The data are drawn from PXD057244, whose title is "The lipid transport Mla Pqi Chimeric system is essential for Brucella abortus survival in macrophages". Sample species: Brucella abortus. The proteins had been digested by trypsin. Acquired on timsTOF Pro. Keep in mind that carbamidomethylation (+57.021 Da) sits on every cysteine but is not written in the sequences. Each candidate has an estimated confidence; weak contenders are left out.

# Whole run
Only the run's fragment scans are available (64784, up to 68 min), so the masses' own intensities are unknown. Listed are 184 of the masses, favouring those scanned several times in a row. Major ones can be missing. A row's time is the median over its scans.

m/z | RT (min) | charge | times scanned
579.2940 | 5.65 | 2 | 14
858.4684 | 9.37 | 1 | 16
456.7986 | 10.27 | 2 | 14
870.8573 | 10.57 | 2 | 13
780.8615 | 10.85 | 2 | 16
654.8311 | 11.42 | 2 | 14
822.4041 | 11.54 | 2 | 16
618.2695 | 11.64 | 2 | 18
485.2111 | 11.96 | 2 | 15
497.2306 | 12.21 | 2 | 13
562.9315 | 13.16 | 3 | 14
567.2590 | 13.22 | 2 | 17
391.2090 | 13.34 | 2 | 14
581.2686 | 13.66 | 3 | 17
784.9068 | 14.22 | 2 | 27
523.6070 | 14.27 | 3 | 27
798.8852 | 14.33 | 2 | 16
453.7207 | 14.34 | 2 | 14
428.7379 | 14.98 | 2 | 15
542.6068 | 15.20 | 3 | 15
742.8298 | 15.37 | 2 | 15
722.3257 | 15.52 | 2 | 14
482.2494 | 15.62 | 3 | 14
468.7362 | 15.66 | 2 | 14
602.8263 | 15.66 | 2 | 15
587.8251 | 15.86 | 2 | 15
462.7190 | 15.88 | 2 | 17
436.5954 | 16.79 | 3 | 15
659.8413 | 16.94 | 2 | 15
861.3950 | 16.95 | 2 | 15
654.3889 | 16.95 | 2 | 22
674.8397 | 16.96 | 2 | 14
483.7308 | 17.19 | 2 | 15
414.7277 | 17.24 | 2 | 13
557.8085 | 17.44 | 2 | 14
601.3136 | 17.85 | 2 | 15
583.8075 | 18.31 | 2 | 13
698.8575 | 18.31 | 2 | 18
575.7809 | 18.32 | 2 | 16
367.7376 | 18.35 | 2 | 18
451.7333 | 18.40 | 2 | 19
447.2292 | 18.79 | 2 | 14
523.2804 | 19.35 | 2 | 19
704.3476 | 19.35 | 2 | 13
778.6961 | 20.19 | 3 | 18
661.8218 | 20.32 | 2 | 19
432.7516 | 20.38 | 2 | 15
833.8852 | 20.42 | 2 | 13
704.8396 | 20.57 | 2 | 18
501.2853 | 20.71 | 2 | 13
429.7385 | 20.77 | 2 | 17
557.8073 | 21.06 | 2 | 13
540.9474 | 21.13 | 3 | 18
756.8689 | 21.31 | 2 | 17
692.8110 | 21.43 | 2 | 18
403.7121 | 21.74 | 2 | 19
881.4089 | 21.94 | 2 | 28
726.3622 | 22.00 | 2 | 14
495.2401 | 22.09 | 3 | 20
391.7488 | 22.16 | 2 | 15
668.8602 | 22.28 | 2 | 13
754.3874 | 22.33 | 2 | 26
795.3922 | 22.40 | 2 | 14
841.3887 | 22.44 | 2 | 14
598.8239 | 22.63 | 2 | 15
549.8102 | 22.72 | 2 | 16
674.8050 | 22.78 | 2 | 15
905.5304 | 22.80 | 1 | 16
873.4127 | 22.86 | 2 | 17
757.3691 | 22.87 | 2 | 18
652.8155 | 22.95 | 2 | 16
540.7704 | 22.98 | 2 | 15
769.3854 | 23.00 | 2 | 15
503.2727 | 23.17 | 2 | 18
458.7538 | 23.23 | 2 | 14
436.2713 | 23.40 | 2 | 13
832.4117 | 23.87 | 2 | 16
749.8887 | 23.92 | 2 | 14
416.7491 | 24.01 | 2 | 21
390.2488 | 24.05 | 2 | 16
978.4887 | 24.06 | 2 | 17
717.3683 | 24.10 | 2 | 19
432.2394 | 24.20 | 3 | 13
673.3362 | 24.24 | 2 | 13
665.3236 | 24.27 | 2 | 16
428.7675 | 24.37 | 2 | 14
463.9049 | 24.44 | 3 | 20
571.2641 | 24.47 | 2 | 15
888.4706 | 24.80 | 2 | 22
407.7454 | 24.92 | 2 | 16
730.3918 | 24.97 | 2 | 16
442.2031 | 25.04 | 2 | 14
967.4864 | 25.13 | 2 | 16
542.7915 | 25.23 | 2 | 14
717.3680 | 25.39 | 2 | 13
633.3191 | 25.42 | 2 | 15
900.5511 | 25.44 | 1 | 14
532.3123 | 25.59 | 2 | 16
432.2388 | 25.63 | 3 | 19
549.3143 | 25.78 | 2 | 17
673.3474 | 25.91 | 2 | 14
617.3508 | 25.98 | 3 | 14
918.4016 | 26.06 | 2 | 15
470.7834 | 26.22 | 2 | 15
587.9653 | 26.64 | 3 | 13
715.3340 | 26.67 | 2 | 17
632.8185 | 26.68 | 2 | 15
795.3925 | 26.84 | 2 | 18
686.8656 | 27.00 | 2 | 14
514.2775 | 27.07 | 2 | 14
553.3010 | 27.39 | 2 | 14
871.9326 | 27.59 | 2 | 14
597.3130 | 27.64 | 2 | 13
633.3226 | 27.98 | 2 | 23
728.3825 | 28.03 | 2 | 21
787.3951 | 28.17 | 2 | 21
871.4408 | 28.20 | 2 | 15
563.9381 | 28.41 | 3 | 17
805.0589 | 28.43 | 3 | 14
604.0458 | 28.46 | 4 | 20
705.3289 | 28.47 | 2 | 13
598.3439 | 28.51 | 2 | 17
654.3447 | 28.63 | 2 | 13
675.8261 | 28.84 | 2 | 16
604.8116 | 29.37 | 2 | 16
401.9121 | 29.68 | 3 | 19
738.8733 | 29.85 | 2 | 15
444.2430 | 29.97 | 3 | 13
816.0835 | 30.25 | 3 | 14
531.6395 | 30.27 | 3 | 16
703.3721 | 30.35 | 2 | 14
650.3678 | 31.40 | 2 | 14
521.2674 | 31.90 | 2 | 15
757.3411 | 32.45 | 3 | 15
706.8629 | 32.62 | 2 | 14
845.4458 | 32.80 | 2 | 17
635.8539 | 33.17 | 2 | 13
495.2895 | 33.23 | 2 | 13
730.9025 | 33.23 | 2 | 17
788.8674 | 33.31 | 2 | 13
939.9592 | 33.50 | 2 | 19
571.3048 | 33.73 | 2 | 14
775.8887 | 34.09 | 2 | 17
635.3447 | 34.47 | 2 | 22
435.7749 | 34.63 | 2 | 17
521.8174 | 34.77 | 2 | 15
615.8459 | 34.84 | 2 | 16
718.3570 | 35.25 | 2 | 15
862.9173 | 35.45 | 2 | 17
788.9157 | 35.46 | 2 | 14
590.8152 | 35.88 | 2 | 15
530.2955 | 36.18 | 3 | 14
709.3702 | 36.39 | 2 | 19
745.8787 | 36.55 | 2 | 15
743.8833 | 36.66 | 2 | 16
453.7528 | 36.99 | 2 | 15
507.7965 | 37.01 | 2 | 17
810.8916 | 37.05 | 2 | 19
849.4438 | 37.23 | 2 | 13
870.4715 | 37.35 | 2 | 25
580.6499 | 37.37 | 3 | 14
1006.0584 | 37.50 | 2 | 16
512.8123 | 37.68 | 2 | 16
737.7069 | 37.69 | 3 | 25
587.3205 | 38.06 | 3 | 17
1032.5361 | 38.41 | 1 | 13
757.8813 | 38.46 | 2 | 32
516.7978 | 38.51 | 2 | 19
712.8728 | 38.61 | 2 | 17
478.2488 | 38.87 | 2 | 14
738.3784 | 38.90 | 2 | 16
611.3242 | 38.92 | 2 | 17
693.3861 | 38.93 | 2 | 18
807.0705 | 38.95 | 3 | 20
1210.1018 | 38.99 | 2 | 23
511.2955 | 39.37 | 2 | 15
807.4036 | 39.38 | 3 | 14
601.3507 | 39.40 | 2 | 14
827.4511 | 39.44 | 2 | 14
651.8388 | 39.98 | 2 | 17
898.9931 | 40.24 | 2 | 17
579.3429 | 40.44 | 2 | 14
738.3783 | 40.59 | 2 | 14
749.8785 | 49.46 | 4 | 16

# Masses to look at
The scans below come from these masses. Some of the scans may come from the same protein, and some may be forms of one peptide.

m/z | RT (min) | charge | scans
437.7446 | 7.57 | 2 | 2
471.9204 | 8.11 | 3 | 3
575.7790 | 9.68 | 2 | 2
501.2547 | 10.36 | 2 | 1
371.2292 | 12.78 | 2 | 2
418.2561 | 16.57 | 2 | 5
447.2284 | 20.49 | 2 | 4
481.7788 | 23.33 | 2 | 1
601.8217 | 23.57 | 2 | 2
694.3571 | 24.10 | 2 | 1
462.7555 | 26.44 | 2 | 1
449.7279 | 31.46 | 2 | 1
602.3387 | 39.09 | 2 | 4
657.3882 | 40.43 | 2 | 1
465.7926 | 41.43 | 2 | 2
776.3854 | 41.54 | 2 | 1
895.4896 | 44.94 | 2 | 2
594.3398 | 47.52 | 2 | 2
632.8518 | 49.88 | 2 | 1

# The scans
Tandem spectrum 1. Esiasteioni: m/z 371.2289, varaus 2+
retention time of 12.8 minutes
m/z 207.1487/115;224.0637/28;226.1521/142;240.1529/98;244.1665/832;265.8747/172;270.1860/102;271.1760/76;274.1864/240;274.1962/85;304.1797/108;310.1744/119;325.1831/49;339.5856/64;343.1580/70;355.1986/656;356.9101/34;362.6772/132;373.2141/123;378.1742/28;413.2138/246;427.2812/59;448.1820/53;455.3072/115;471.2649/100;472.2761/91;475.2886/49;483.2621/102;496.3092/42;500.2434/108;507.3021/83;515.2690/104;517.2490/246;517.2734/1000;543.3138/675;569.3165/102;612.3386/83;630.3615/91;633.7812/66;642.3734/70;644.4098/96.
Hits:
#1 VVAVEPK, 99%
From: cysteine synthase (BAB1_1968, Q2YLV2)
Peak assignments:
- y2, 244.17
- b3, 270.19
- y3-H2O, 355.20
- y3, 373.21
- y4, 472.28
- y5, 543.31
- y6, 642.37

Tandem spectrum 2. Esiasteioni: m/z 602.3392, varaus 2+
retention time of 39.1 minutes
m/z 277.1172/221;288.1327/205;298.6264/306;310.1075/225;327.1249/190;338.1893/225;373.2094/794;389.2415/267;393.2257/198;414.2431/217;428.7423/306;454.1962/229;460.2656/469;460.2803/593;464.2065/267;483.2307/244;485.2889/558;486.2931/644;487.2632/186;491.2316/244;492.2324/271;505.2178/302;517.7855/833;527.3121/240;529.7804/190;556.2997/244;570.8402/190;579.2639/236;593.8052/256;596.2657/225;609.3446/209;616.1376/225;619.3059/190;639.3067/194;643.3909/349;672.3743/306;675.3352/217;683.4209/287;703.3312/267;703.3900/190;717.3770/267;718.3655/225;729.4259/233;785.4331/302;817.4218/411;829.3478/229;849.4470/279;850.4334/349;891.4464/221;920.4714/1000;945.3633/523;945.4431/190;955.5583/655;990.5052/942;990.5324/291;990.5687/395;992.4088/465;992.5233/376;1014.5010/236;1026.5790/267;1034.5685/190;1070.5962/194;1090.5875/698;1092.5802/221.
Hits:
#1 IGLAM[Oxidation]IEALEK, 90%
From: cysteine synthase (BAB1_1968, Q2YLV2)
Peak assignments:
- y3, 389.24
- y4, 460.28
- y7, 849.45
- y8, 920.47
- y10, 1090.59
Probably mixed in: LTGNFWLPEK, charge 2, m/z 602.82; its peaks: y3 373.21, y4 486.29, y5 672.37, y8 990.51

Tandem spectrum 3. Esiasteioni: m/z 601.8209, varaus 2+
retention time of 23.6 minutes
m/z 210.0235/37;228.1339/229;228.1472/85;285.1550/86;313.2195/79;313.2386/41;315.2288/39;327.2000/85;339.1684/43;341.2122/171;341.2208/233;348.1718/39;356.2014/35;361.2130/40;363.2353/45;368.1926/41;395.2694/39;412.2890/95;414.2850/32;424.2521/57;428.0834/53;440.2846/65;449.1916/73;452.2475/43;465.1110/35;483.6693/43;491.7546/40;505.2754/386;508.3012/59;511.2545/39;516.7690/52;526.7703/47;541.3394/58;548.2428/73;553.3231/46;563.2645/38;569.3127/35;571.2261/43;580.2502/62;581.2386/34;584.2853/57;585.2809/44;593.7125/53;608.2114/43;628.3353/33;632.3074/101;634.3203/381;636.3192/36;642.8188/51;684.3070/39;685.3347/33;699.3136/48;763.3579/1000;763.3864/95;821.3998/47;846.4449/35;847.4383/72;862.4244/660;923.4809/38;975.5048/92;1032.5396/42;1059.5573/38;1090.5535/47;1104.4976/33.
Hits:
#1 LGGLVEEGSVSR, 99%
From: Cytochrome c-type biogenesis protein CcmE (ccmE, Q57ED2)
Peak assignments:
- b3, 228.13
- int(GGLV), 327.20
- b4, 341.22
- y3, 361.21
- a5, 412.29
- b5, 440.28
- y5, 505.28
- y10^2, 516.77
- y6, 634.32
- y7, 763.36
- y8, 862.42
- b10-H2O, 923.48
- y9, 975.50
- y10, 1032.54

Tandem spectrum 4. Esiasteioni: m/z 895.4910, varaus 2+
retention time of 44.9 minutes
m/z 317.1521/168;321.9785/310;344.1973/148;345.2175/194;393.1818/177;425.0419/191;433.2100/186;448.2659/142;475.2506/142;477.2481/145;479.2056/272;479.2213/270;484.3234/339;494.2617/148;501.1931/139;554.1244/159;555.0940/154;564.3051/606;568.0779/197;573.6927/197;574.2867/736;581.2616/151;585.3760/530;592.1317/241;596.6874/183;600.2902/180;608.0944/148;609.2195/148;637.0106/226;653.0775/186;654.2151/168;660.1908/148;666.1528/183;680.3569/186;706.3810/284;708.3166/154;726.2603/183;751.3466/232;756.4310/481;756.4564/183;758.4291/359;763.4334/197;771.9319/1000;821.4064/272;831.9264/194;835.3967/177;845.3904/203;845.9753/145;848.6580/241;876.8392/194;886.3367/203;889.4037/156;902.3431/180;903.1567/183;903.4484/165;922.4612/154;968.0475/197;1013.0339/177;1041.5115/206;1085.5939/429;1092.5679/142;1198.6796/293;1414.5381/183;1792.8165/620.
Hits:
#1 IYDSILDTIGNTPLVR, 90%
From: cysteine synthase (BAB1_1968, Q2YLV2)
Peak assignments:
- b4, 479.22
- y4, 484.32
- b5-H2O, 574.29
- y5, 585.38
- y7, 756.43
- b8-H2O, 903.45
- y10, 1085.59
- y11, 1198.68

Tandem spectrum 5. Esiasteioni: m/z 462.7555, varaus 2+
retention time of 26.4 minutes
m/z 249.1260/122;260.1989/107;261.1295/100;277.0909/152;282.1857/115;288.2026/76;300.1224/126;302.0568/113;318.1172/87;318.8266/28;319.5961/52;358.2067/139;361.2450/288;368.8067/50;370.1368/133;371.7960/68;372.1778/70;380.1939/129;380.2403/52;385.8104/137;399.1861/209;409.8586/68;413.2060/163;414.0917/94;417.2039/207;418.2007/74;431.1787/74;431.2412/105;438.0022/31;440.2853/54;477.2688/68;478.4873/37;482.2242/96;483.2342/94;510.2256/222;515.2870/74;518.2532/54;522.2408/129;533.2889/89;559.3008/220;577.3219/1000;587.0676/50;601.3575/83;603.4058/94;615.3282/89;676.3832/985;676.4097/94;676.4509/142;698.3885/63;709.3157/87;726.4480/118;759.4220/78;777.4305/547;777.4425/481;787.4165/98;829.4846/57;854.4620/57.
Hits:
#1 FTVTDTIK, 99%
From: Cytochrome c-type biogenesis protein CcmE (ccmE, Q57ED2)
Peak assignments:
- b2, 249.13
- y2, 260.20
- y3, 361.25
- y5-H2O, 559.30
- y5, 577.32
- y6, 676.38
- y7-H2O, 759.42
- y7, 777.43

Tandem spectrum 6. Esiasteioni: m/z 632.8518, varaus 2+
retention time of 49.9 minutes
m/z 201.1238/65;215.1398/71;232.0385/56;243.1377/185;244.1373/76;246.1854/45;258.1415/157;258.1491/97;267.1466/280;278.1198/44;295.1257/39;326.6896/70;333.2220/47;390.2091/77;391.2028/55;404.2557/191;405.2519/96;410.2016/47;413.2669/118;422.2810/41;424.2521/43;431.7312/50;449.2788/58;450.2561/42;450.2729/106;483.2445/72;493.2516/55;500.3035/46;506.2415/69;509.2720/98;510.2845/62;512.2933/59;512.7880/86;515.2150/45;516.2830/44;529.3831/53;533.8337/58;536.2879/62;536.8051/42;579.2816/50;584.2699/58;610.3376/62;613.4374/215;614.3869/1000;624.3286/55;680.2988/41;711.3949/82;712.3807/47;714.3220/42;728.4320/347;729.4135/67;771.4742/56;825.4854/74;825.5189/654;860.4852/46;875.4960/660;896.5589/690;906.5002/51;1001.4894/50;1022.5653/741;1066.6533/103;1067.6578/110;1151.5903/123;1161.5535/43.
Hits:
#1 LEFFNPLASVK, 99%
From: cysteine synthase (BAB1_1968, Q2YLV2)
Peak assignments:
- a2, 215.14
- b2, 243.14
- y2, 246.19
- b3, 390.21
- y4, 404.26
- y5-NH3, 500.30
- int(FFNP), 506.24
- y6, 614.39
- precursor-NH3^2, 624.33
- y7-NH3, 711.39
- y7, 728.43
- y8, 875.50
- b9-H2O, 1001.49
- y9, 1022.57
- y10, 1151.59

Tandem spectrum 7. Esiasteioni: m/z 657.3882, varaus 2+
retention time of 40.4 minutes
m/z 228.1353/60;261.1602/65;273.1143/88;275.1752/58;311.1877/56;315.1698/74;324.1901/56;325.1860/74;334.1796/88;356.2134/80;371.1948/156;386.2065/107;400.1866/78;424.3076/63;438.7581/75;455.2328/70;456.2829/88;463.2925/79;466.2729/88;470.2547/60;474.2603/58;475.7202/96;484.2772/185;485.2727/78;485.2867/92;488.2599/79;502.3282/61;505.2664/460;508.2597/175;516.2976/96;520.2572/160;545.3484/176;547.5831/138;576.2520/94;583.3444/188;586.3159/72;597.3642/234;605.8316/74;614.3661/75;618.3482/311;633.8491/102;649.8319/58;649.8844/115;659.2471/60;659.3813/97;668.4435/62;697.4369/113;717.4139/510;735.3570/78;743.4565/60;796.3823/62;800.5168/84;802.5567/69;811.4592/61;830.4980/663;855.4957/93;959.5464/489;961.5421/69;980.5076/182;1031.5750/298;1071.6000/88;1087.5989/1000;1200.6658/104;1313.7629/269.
Hits:
#1 LLGAELVLTEGAK, 99%
From: cysteine synthase (BAB1_1968, Q2YLV2)
Peak assignments:
- y3, 275.18
- int(LGAE), 371.19
- y4-H2O, 386.21
- a5, 456.28
- b5-H2O, 466.27
- b5, 484.28
- y5, 505.27
- b6, 597.36
- y6, 618.35
- y7, 717.41
- y8, 830.50
- y9, 959.55
- y11, 1087.60
- y12, 1200.67
- precursor, 1313.76

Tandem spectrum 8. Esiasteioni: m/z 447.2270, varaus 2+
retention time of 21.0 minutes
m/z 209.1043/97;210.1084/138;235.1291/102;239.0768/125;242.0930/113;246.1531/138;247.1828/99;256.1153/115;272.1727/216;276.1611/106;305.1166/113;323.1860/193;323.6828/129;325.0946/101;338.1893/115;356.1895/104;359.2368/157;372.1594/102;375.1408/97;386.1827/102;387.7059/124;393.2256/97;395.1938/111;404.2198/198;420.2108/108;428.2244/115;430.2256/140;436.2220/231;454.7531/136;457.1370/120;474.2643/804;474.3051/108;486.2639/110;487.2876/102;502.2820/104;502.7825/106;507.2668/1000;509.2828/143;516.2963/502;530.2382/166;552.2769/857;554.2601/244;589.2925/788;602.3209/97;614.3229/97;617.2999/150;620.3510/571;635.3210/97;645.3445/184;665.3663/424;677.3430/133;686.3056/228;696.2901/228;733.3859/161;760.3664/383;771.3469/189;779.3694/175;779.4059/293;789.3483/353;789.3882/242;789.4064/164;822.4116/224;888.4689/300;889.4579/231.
Hits:
#1 DGTIAFNR, 55%
From: AsmA family protein (BruAb1_1595, Q57BR4), if the peptide is right
Peak assignments:
- y3, 436.22
- y4, 507.27
- y5, 620.35

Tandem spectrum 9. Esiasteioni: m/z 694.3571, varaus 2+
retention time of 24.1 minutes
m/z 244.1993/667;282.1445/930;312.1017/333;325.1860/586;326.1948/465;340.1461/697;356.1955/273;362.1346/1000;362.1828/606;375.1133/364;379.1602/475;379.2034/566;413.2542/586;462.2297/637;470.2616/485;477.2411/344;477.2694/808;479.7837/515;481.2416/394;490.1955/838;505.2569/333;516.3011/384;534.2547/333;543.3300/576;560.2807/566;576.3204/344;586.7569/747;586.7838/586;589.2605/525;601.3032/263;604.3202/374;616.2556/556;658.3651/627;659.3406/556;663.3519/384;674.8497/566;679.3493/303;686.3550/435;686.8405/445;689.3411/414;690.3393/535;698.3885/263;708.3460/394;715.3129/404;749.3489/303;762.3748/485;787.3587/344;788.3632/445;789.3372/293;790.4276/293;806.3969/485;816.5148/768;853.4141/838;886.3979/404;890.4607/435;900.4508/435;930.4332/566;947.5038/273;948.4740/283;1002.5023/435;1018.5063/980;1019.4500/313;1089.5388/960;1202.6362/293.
Hits:
#1 NALAAGQASQPFGR, 98%
From: AsmA family protein (BruAb1_1595, Q57BR4)
Peak assignments:
- b3-NH3, 282.14
- y3-NH3, 362.18
- y3, 379.20
- b6-NH3, 481.24
- y5, 604.32
- b8-H2O, 679.35
- y7, 762.37
- y8, 890.46
- y9-NH3, 930.43
- y10, 1018.51
- y11, 1089.54
- y12, 1202.64

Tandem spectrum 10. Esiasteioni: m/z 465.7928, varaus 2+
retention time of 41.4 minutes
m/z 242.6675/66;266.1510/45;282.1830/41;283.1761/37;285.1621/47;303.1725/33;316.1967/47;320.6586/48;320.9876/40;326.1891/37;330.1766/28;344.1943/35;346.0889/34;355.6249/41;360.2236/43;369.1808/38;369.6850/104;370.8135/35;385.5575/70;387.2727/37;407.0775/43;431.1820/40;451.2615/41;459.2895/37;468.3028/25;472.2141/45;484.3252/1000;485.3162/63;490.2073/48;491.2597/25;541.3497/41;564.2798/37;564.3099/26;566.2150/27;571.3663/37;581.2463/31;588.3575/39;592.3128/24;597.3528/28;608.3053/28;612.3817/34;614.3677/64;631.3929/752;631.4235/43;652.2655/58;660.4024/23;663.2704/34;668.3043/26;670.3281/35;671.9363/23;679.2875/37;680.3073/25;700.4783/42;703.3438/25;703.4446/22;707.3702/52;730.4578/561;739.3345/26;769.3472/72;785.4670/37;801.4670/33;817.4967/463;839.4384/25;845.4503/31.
Hits:
#1 LSVFPVLR, 99%
From: AsmA family protein (BruAb1_1595, Q57BR4)
Peak assignments:
- y4^2, 242.67
- b3-H2O, 282.18
- y5^2, 316.20
- y3, 387.27
- y4, 484.33
- y5-NH3, 614.37
- y5, 631.39
- y6, 730.46
- y7, 817.50

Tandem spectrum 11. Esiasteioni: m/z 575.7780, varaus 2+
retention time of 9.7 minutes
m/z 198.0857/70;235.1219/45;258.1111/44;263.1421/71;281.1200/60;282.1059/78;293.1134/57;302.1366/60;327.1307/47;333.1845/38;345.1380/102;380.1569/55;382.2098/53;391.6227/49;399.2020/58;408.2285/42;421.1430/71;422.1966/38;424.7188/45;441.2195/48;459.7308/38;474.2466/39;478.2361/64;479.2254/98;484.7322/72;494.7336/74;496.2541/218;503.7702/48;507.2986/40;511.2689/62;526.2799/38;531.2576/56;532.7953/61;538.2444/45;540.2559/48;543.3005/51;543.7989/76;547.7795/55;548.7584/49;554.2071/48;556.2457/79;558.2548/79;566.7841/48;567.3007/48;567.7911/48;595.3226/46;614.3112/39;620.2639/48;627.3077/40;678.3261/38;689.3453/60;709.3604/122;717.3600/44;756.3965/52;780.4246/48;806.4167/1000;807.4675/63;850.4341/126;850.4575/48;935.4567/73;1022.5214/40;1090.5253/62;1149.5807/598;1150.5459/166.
Hits:
#1 AGSEPNVPHDK, 99%
From: AsmA family protein (BruAb1_1595, Q57BR4)
Peak assignments:
- b3-H2O, 198.09
- b4-H2O, 327.13
- b4, 345.14
- y3, 399.20
- y4-H2O, 478.24
- y4-NH3, 479.23
- y4, 496.25
- y10-H2O^2, 531.26
- y10^2, 540.26
- b6, 556.25
- y5, 595.32
- y6, 709.36
- y7, 806.42
- y8, 935.46
- precursor, 1150.55

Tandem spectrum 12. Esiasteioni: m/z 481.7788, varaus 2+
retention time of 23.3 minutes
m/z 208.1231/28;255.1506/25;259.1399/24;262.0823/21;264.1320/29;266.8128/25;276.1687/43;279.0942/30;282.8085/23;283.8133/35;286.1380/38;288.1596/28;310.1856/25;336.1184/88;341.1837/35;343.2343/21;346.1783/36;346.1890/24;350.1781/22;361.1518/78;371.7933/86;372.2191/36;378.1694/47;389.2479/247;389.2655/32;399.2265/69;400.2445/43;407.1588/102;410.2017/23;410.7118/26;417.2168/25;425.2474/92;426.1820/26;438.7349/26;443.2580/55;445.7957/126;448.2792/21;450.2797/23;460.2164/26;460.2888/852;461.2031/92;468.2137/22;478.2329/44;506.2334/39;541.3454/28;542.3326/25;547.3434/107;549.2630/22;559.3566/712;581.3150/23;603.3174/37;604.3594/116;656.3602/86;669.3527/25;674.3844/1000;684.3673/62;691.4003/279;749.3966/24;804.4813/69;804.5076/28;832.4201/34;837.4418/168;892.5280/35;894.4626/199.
Hits:
#1 ASLSGVTLSK, 99%
From: AsmA family protein (BruAb1_1595, Q57BR4)
Peak assignments:
- b4-H2O, 341.18
- y4, 448.28
- y5, 547.34
- y6, 604.36
- y7-NH3, 674.38
- y7, 691.40
- y8, 804.48

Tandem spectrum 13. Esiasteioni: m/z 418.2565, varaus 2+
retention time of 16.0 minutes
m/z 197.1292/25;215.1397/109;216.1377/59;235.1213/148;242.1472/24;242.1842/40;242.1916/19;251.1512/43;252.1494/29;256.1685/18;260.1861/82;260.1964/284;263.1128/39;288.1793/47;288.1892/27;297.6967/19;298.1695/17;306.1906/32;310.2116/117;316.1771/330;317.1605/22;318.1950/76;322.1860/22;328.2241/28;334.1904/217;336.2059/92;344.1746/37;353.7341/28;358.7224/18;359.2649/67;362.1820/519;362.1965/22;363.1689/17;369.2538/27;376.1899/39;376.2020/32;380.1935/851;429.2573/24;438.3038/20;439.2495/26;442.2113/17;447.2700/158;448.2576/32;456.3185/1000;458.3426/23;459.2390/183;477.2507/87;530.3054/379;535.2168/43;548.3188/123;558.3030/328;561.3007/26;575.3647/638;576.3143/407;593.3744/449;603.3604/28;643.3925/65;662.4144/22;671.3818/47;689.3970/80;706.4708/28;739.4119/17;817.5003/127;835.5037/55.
Hits:
#1 ELHPVLK, 99%
From: Filaggrin-2 (FLG2, Q5D862, Homo sapiens), a common contaminant
Peak assignments:
- int(PV), 197.13
- a2, 215.14
- int(HP), 235.12
- y2-H2O, 242.18
- int(LH), 251.15
- y2, 260.20
- int(PVL), 310.21
- y6^2, 353.73
- y3, 359.26
- b3-H2O, 362.18
- b3, 380.19
- int(LHPV), 447.27
- y4, 456.32
- b4-H2O, 459.24
- b4, 477.25
- a5, 548.32
- b5-H2O, 558.30
- b5, 576.31
- y5, 593.37
- b6-H2O, 671.38
- b6, 689.40
- precursor, 835.50

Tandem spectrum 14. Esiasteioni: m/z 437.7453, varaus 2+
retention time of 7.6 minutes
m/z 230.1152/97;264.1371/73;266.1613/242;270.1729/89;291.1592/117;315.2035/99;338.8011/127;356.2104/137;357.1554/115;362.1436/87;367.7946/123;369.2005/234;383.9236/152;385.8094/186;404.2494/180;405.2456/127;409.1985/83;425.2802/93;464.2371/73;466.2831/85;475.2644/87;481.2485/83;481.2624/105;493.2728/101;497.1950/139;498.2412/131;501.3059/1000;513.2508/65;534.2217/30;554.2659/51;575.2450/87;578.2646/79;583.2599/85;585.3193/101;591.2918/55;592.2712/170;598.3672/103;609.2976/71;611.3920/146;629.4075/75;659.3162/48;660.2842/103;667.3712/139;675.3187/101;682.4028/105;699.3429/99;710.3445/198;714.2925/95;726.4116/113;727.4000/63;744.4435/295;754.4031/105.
Hits:
#1 MNKPLGSK, 90%
From: cysteine synthase (BAB1_1968, Q2YLV2)
Peak assignments:
- y6^2, 315.20
- b3-NH3, 357.16
- y4, 404.25
- y5, 501.31
- y6-H2O, 611.39
- y6, 629.41
- y7-NH3, 726.41

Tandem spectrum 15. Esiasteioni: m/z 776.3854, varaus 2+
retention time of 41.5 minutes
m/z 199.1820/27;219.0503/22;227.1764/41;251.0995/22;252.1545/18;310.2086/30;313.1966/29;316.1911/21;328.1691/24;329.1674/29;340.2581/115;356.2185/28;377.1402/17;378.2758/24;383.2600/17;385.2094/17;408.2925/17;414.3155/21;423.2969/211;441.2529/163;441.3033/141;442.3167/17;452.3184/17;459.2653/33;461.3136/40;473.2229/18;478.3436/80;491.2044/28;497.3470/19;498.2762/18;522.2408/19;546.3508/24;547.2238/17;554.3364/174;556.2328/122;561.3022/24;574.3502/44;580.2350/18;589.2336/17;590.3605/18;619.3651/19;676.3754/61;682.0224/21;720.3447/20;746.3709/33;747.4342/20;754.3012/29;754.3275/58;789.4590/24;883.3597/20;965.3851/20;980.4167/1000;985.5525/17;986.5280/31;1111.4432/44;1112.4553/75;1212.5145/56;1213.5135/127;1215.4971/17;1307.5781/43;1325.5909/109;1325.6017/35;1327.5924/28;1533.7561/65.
Hits:
#1 LILTMPETMSMER, 99%
From: cysteine synthase (BAB1_1968, Q2YLV2)
Peak assignments:
- a2, 199.18
- b2, 227.18
- b3, 340.26
- b4-H2O, 423.30
- b4, 441.30
- int(ILTM), 459.27
- y4, 522.24
- y9-H2O^2, 547.22
- b5-H2O, 554.34
- y9^2, 556.23
- y6, 754.33
- y7, 883.36
- y8, 980.42
- y9, 1111.44
- y10, 1212.51
- y11-H2O, 1307.58
- y11, 1325.59

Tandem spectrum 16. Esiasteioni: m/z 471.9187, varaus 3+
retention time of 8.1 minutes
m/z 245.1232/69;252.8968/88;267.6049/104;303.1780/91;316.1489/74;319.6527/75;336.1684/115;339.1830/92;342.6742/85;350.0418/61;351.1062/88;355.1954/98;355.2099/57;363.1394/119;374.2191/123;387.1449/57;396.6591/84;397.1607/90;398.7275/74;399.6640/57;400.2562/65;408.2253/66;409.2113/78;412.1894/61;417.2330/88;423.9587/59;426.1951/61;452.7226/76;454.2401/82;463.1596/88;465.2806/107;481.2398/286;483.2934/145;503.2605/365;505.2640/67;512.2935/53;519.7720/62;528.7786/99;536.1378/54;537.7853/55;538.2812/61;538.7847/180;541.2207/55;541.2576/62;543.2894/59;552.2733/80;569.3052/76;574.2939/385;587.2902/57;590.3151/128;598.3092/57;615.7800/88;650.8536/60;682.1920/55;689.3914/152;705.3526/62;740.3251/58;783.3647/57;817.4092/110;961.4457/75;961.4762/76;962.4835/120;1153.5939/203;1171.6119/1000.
Hits:
#1 NKPLGSKDAEAAGR, 99%
From: cysteine synthase (BAB1_1968, Q2YLV2)
Peak assignments:
- y3, 303.18
- y4, 374.22
- y8^2, 409.21
- y9^2, 452.72
- y10^2, 481.24
- int(PLGSK), 483.29
- y5, 503.26
- y11-H2O^2, 528.78
- y11^2, 537.79
- y6, 574.29
- y8, 817.41
- y10, 961.48
- y12-H2O, 1153.59
- y12, 1171.61

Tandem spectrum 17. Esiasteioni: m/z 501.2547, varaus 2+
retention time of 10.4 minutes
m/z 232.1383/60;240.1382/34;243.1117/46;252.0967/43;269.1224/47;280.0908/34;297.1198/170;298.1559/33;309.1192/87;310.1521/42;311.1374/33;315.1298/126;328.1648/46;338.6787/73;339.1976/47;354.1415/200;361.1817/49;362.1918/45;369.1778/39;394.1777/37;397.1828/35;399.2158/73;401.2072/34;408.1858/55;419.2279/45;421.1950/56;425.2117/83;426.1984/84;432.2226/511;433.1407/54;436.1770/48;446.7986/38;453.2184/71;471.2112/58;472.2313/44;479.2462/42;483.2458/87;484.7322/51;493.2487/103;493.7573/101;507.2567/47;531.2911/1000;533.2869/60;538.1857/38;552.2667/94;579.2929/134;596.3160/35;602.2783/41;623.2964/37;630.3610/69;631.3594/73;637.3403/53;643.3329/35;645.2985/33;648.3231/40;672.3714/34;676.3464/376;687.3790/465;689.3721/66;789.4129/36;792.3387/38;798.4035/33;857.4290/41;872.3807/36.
Hits:
#1 EGQGVVAEGR, 99%
From: Cytochrome c-type biogenesis protein CcmE (ccmE, Q57ED2)
Peak assignments:
- y2, 232.14
- b3-H2O, 297.12
- b3, 315.13
- b4-H2O, 354.14
- y3, 361.18
- y8-H2O^2, 399.22
- y4, 432.22
- b5, 471.21
- y5, 531.29
- b6-H2O, 552.27
- y6, 630.36
- y7, 687.38
- y8-NH3, 798.40

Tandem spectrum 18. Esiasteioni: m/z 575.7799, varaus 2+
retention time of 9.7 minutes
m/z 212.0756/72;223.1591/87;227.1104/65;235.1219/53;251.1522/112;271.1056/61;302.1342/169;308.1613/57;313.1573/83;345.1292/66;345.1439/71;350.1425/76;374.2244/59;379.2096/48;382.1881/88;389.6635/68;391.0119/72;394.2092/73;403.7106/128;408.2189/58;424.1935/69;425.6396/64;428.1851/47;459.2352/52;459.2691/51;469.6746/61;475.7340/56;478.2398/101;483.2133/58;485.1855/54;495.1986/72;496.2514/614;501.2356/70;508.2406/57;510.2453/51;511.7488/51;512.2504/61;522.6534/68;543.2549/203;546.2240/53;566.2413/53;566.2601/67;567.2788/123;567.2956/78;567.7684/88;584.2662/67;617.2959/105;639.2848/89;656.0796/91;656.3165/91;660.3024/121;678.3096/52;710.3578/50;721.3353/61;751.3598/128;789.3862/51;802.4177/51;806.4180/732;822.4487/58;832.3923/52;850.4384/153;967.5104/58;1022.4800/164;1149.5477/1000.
The same precursor as scan 11 and at about the same time. The peaks in common include scan 11's b4, y4 and y7.
Hits:
#1 AGSEPNVPHDK, 90%
From: AsmA family protein (BruAb1_1595, Q57BR4)
Peak assignments:
- b4, 345.14
- y7^2, 403.71
- y8-H2O^2, 459.24
- y4-H2O, 478.24
- y4, 496.25
- y9^2, 511.75
- y9^2+i, 512.25
- y7-NH3, 789.39
- y7, 806.42
- y9, 1022.48

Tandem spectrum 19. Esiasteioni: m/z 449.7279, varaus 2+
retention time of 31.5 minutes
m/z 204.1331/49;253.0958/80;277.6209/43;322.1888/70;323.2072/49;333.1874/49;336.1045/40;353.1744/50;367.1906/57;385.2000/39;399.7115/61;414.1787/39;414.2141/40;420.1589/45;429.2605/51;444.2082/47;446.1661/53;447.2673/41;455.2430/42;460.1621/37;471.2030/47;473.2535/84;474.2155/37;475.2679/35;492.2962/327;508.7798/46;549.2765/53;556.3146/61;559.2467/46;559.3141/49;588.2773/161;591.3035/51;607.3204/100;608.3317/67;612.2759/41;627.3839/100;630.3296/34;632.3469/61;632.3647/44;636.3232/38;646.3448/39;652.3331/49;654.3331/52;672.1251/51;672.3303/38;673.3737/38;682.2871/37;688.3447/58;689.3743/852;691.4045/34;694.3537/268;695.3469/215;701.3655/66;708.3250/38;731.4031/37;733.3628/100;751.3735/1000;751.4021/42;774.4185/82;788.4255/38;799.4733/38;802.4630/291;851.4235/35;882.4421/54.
Hits:
#1 FGSDGLFR, 99%
From: Cytochrome c-type biogenesis protein CcmE (ccmE, Q57ED2)
Peak assignments:
- y2, 322.19
- y7-H2O^2, 367.19
- b5-H2O, 446.17
- y4-NH3, 475.27
- y4, 492.30
- b6-H2O, 559.25
- y5, 607.32
- y6, 694.35
- y7-H2O, 733.36
- y7, 751.37

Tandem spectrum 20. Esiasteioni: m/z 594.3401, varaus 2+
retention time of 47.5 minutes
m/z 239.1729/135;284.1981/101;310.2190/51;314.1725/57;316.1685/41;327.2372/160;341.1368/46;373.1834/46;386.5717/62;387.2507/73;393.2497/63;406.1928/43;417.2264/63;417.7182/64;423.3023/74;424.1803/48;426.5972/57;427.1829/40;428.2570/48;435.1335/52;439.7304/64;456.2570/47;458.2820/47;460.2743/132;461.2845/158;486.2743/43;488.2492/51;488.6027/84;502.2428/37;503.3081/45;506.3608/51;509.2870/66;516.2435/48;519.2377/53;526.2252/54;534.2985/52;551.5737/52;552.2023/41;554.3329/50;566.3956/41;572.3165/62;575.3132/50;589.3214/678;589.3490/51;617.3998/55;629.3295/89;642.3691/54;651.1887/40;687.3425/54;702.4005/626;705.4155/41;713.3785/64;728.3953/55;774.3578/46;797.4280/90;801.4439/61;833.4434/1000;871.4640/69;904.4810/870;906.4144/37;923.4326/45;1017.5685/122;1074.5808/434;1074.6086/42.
Relative to scan 2, this peptide measures about 16.00 Da lighter. The peaks in common include that scan's y4. Shifted by that mass: scan 2's y7 to 833.44, y8 to 904.48, y10 to 1074.58.
Hits:
#1 IGLAMIEALEK, 99%
From: cysteine synthase (BAB1_1968, Q2YLV2)
Peak assignments:
- b3, 284.20
- int(IEA), 314.17
- int(LAM), 316.17
- y7^2, 417.23
- a5, 458.28
- y4, 460.27
- b5, 486.27
- y9^2, 509.29
- y5, 589.32
- y6, 702.40
- b7, 728.40
- y7, 833.44
- y8, 904.48
- y9, 1017.57
- y10, 1074.58

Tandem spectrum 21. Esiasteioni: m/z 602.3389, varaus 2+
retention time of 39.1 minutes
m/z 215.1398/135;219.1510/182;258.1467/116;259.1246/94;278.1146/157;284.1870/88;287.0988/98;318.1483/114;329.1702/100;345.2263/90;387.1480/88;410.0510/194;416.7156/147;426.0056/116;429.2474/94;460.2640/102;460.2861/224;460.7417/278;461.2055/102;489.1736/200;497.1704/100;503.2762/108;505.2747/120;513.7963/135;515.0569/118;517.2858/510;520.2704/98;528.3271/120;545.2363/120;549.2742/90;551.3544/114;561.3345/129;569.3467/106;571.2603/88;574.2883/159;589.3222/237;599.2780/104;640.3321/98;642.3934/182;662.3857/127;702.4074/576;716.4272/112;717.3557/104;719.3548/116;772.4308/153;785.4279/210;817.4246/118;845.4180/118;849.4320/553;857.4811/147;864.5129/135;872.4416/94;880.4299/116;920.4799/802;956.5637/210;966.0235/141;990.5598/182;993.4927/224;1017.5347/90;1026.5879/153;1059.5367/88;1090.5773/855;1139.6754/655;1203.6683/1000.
Relative to scan 20, this peptide measures about 16.00 Da heavier. The peaks in common include scan 20's y5 and y6. Shifted by that mass, divided by the ion's charge: scan 20's y8 to 920.48, y9^2 to 517.29, y10 to 1090.58.
Hits:
#1 IGLAM[Oxidation]IEALEK, 99%
From: cysteine synthase (BAB1_1968, Q2YLV2)
Peak assignments:
- y2-H2O, 258.15
- y7-NH3^2, 416.72
- y8^2, 460.74
- int(AM[Oxidation]IE), 461.21
- y9^2, 517.29
- b6-CH4SO, 551.35
- y5, 589.32
- y6, 702.41
- y8, 920.48
- y10-CH4SO, 1026.59
- y10, 1090.58
- precursor, 1203.67

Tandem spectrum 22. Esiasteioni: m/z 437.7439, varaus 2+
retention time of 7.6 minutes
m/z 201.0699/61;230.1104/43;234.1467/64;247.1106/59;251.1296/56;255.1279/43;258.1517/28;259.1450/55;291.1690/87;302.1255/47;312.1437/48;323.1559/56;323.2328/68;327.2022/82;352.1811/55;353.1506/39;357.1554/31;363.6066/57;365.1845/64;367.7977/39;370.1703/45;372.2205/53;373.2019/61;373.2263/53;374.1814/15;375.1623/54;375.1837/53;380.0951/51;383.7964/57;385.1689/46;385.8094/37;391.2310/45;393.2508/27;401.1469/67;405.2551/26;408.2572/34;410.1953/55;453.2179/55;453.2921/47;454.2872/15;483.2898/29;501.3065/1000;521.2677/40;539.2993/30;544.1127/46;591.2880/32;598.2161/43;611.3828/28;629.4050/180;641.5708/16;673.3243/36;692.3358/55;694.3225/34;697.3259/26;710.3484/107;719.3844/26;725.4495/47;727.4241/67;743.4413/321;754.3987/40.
Hits:
#1 MNKPLGSK, 99%
From: cysteine synthase (BAB1_1968, Q2YLV2)
Peak assignments:
- y2, 234.15
- y3, 291.17
- b3-NH3, 357.16
- y7^2, 372.22
- b3, 374.18
- y5-H2O, 483.29
- y5, 501.31
- y6-H2O, 611.38
- y6, 629.41
- y7-H2O, 725.45
- y7, 743.44

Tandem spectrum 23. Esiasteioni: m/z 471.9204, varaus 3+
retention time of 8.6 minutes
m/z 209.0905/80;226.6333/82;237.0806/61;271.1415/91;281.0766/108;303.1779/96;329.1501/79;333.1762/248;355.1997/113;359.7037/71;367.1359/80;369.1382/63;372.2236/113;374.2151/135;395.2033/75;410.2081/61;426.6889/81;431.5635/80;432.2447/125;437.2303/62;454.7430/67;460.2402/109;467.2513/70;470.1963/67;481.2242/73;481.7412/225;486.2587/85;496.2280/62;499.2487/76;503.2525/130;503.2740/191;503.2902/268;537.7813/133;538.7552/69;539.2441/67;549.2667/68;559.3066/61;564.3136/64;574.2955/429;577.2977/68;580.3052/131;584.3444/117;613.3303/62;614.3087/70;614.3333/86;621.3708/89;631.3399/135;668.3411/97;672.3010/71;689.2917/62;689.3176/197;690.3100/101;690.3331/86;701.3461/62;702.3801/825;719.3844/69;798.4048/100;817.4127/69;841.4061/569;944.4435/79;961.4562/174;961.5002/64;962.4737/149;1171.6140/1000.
The same precursor as scan 16 and at about the same time. Shared peaks include that scan's y3, y4, y5, y6, y8, y10, y11^2 and y12.
Hits:
#1 NKPLGSKDAEAAGR, 99%
From: cysteine synthase (BAB1_1968, Q2YLV2)
Peak assignments:
- y3, 303.18
- int(PLGS), 355.20
- y4, 374.22
- y5, 503.25
- y11^2, 537.78
- y6, 574.30
- y12-H2O^2, 577.30
- b6-NH3, 580.31
- y7-NH3, 672.30
- y7, 689.32
- y8, 817.41
- y10-NH3, 944.44
- y10, 961.46
- y12, 1171.61

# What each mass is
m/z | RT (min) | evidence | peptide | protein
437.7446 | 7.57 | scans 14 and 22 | MNKPLGSK | cysteine synthase (Q2YLV2)
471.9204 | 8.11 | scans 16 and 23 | NKPLGSKDAEAAGR | cysteine synthase (Q2YLV2)
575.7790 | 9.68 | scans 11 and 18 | AGSEPNVPHDK | AsmA family protein (Q57BR4)
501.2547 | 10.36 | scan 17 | EGQGVVAEGR | ccmE
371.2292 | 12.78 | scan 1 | VVAVEPK | cysteine synthase (Q2YLV2)
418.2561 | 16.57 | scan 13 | ELHPVLK | FLG2 of Homo sapiens, a contaminant
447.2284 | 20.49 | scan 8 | DGTIAFNR (uncertain) | AsmA family protein (Q57BR4), if the peptide is right
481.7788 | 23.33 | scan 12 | ASLSGVTLSK | AsmA family protein (Q57BR4)
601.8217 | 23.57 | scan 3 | LGGLVEEGSVSR | ccmE
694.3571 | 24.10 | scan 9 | NALAAGQASQPFGR | AsmA family protein (Q57BR4)
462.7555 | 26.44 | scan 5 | FTVTDTIK | ccmE
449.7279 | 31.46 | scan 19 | FGSDGLFR | ccmE
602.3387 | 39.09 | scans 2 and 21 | IGLAM[Oxidation]IEALEK | cysteine synthase (Q2YLV2)
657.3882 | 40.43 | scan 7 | LLGAELVLTEGAK | cysteine synthase (Q2YLV2)
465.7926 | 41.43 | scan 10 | LSVFPVLR | AsmA family protein (Q57BR4)
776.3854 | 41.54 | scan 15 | LILTMPETMSMER | cysteine synthase (Q2YLV2)
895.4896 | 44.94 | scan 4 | IYDSILDTIGNTPLVR | cysteine synthase (Q2YLV2)
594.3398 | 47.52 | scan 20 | IGLAMIEALEK | cysteine synthase (Q2YLV2)
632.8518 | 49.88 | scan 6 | LEFFNPLASVK | cysteine synthase (Q2YLV2)

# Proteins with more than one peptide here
- Scans 1, 2, 4, 6, 7, 14, 15, 16, 20, 21, 22 and 23: 8 peptides of cysteine synthase (BAB1_1968, Q2YLV2). These scans cover residues 1-15, 18-33, 51-61, 64-74, 108-120, 126-138 and 215-221 of its 325 residues.
- Scans 3, 5, 17 and 19: 4 peptides of Cytochrome c-type biogenesis protein CcmE (ccmE, Q57ED2). These scans cover residues 77-88, 95-102 and 118-135 of its 165 residues.
- Scans 9, 10, 11, 12 and 18: 4 peptides of AsmA family protein (BruAb1_1595, Q57BR4). These scans cover residues 61-78, 160-173 and 186-196 of its 645 residues. Scan 8 may belong here too.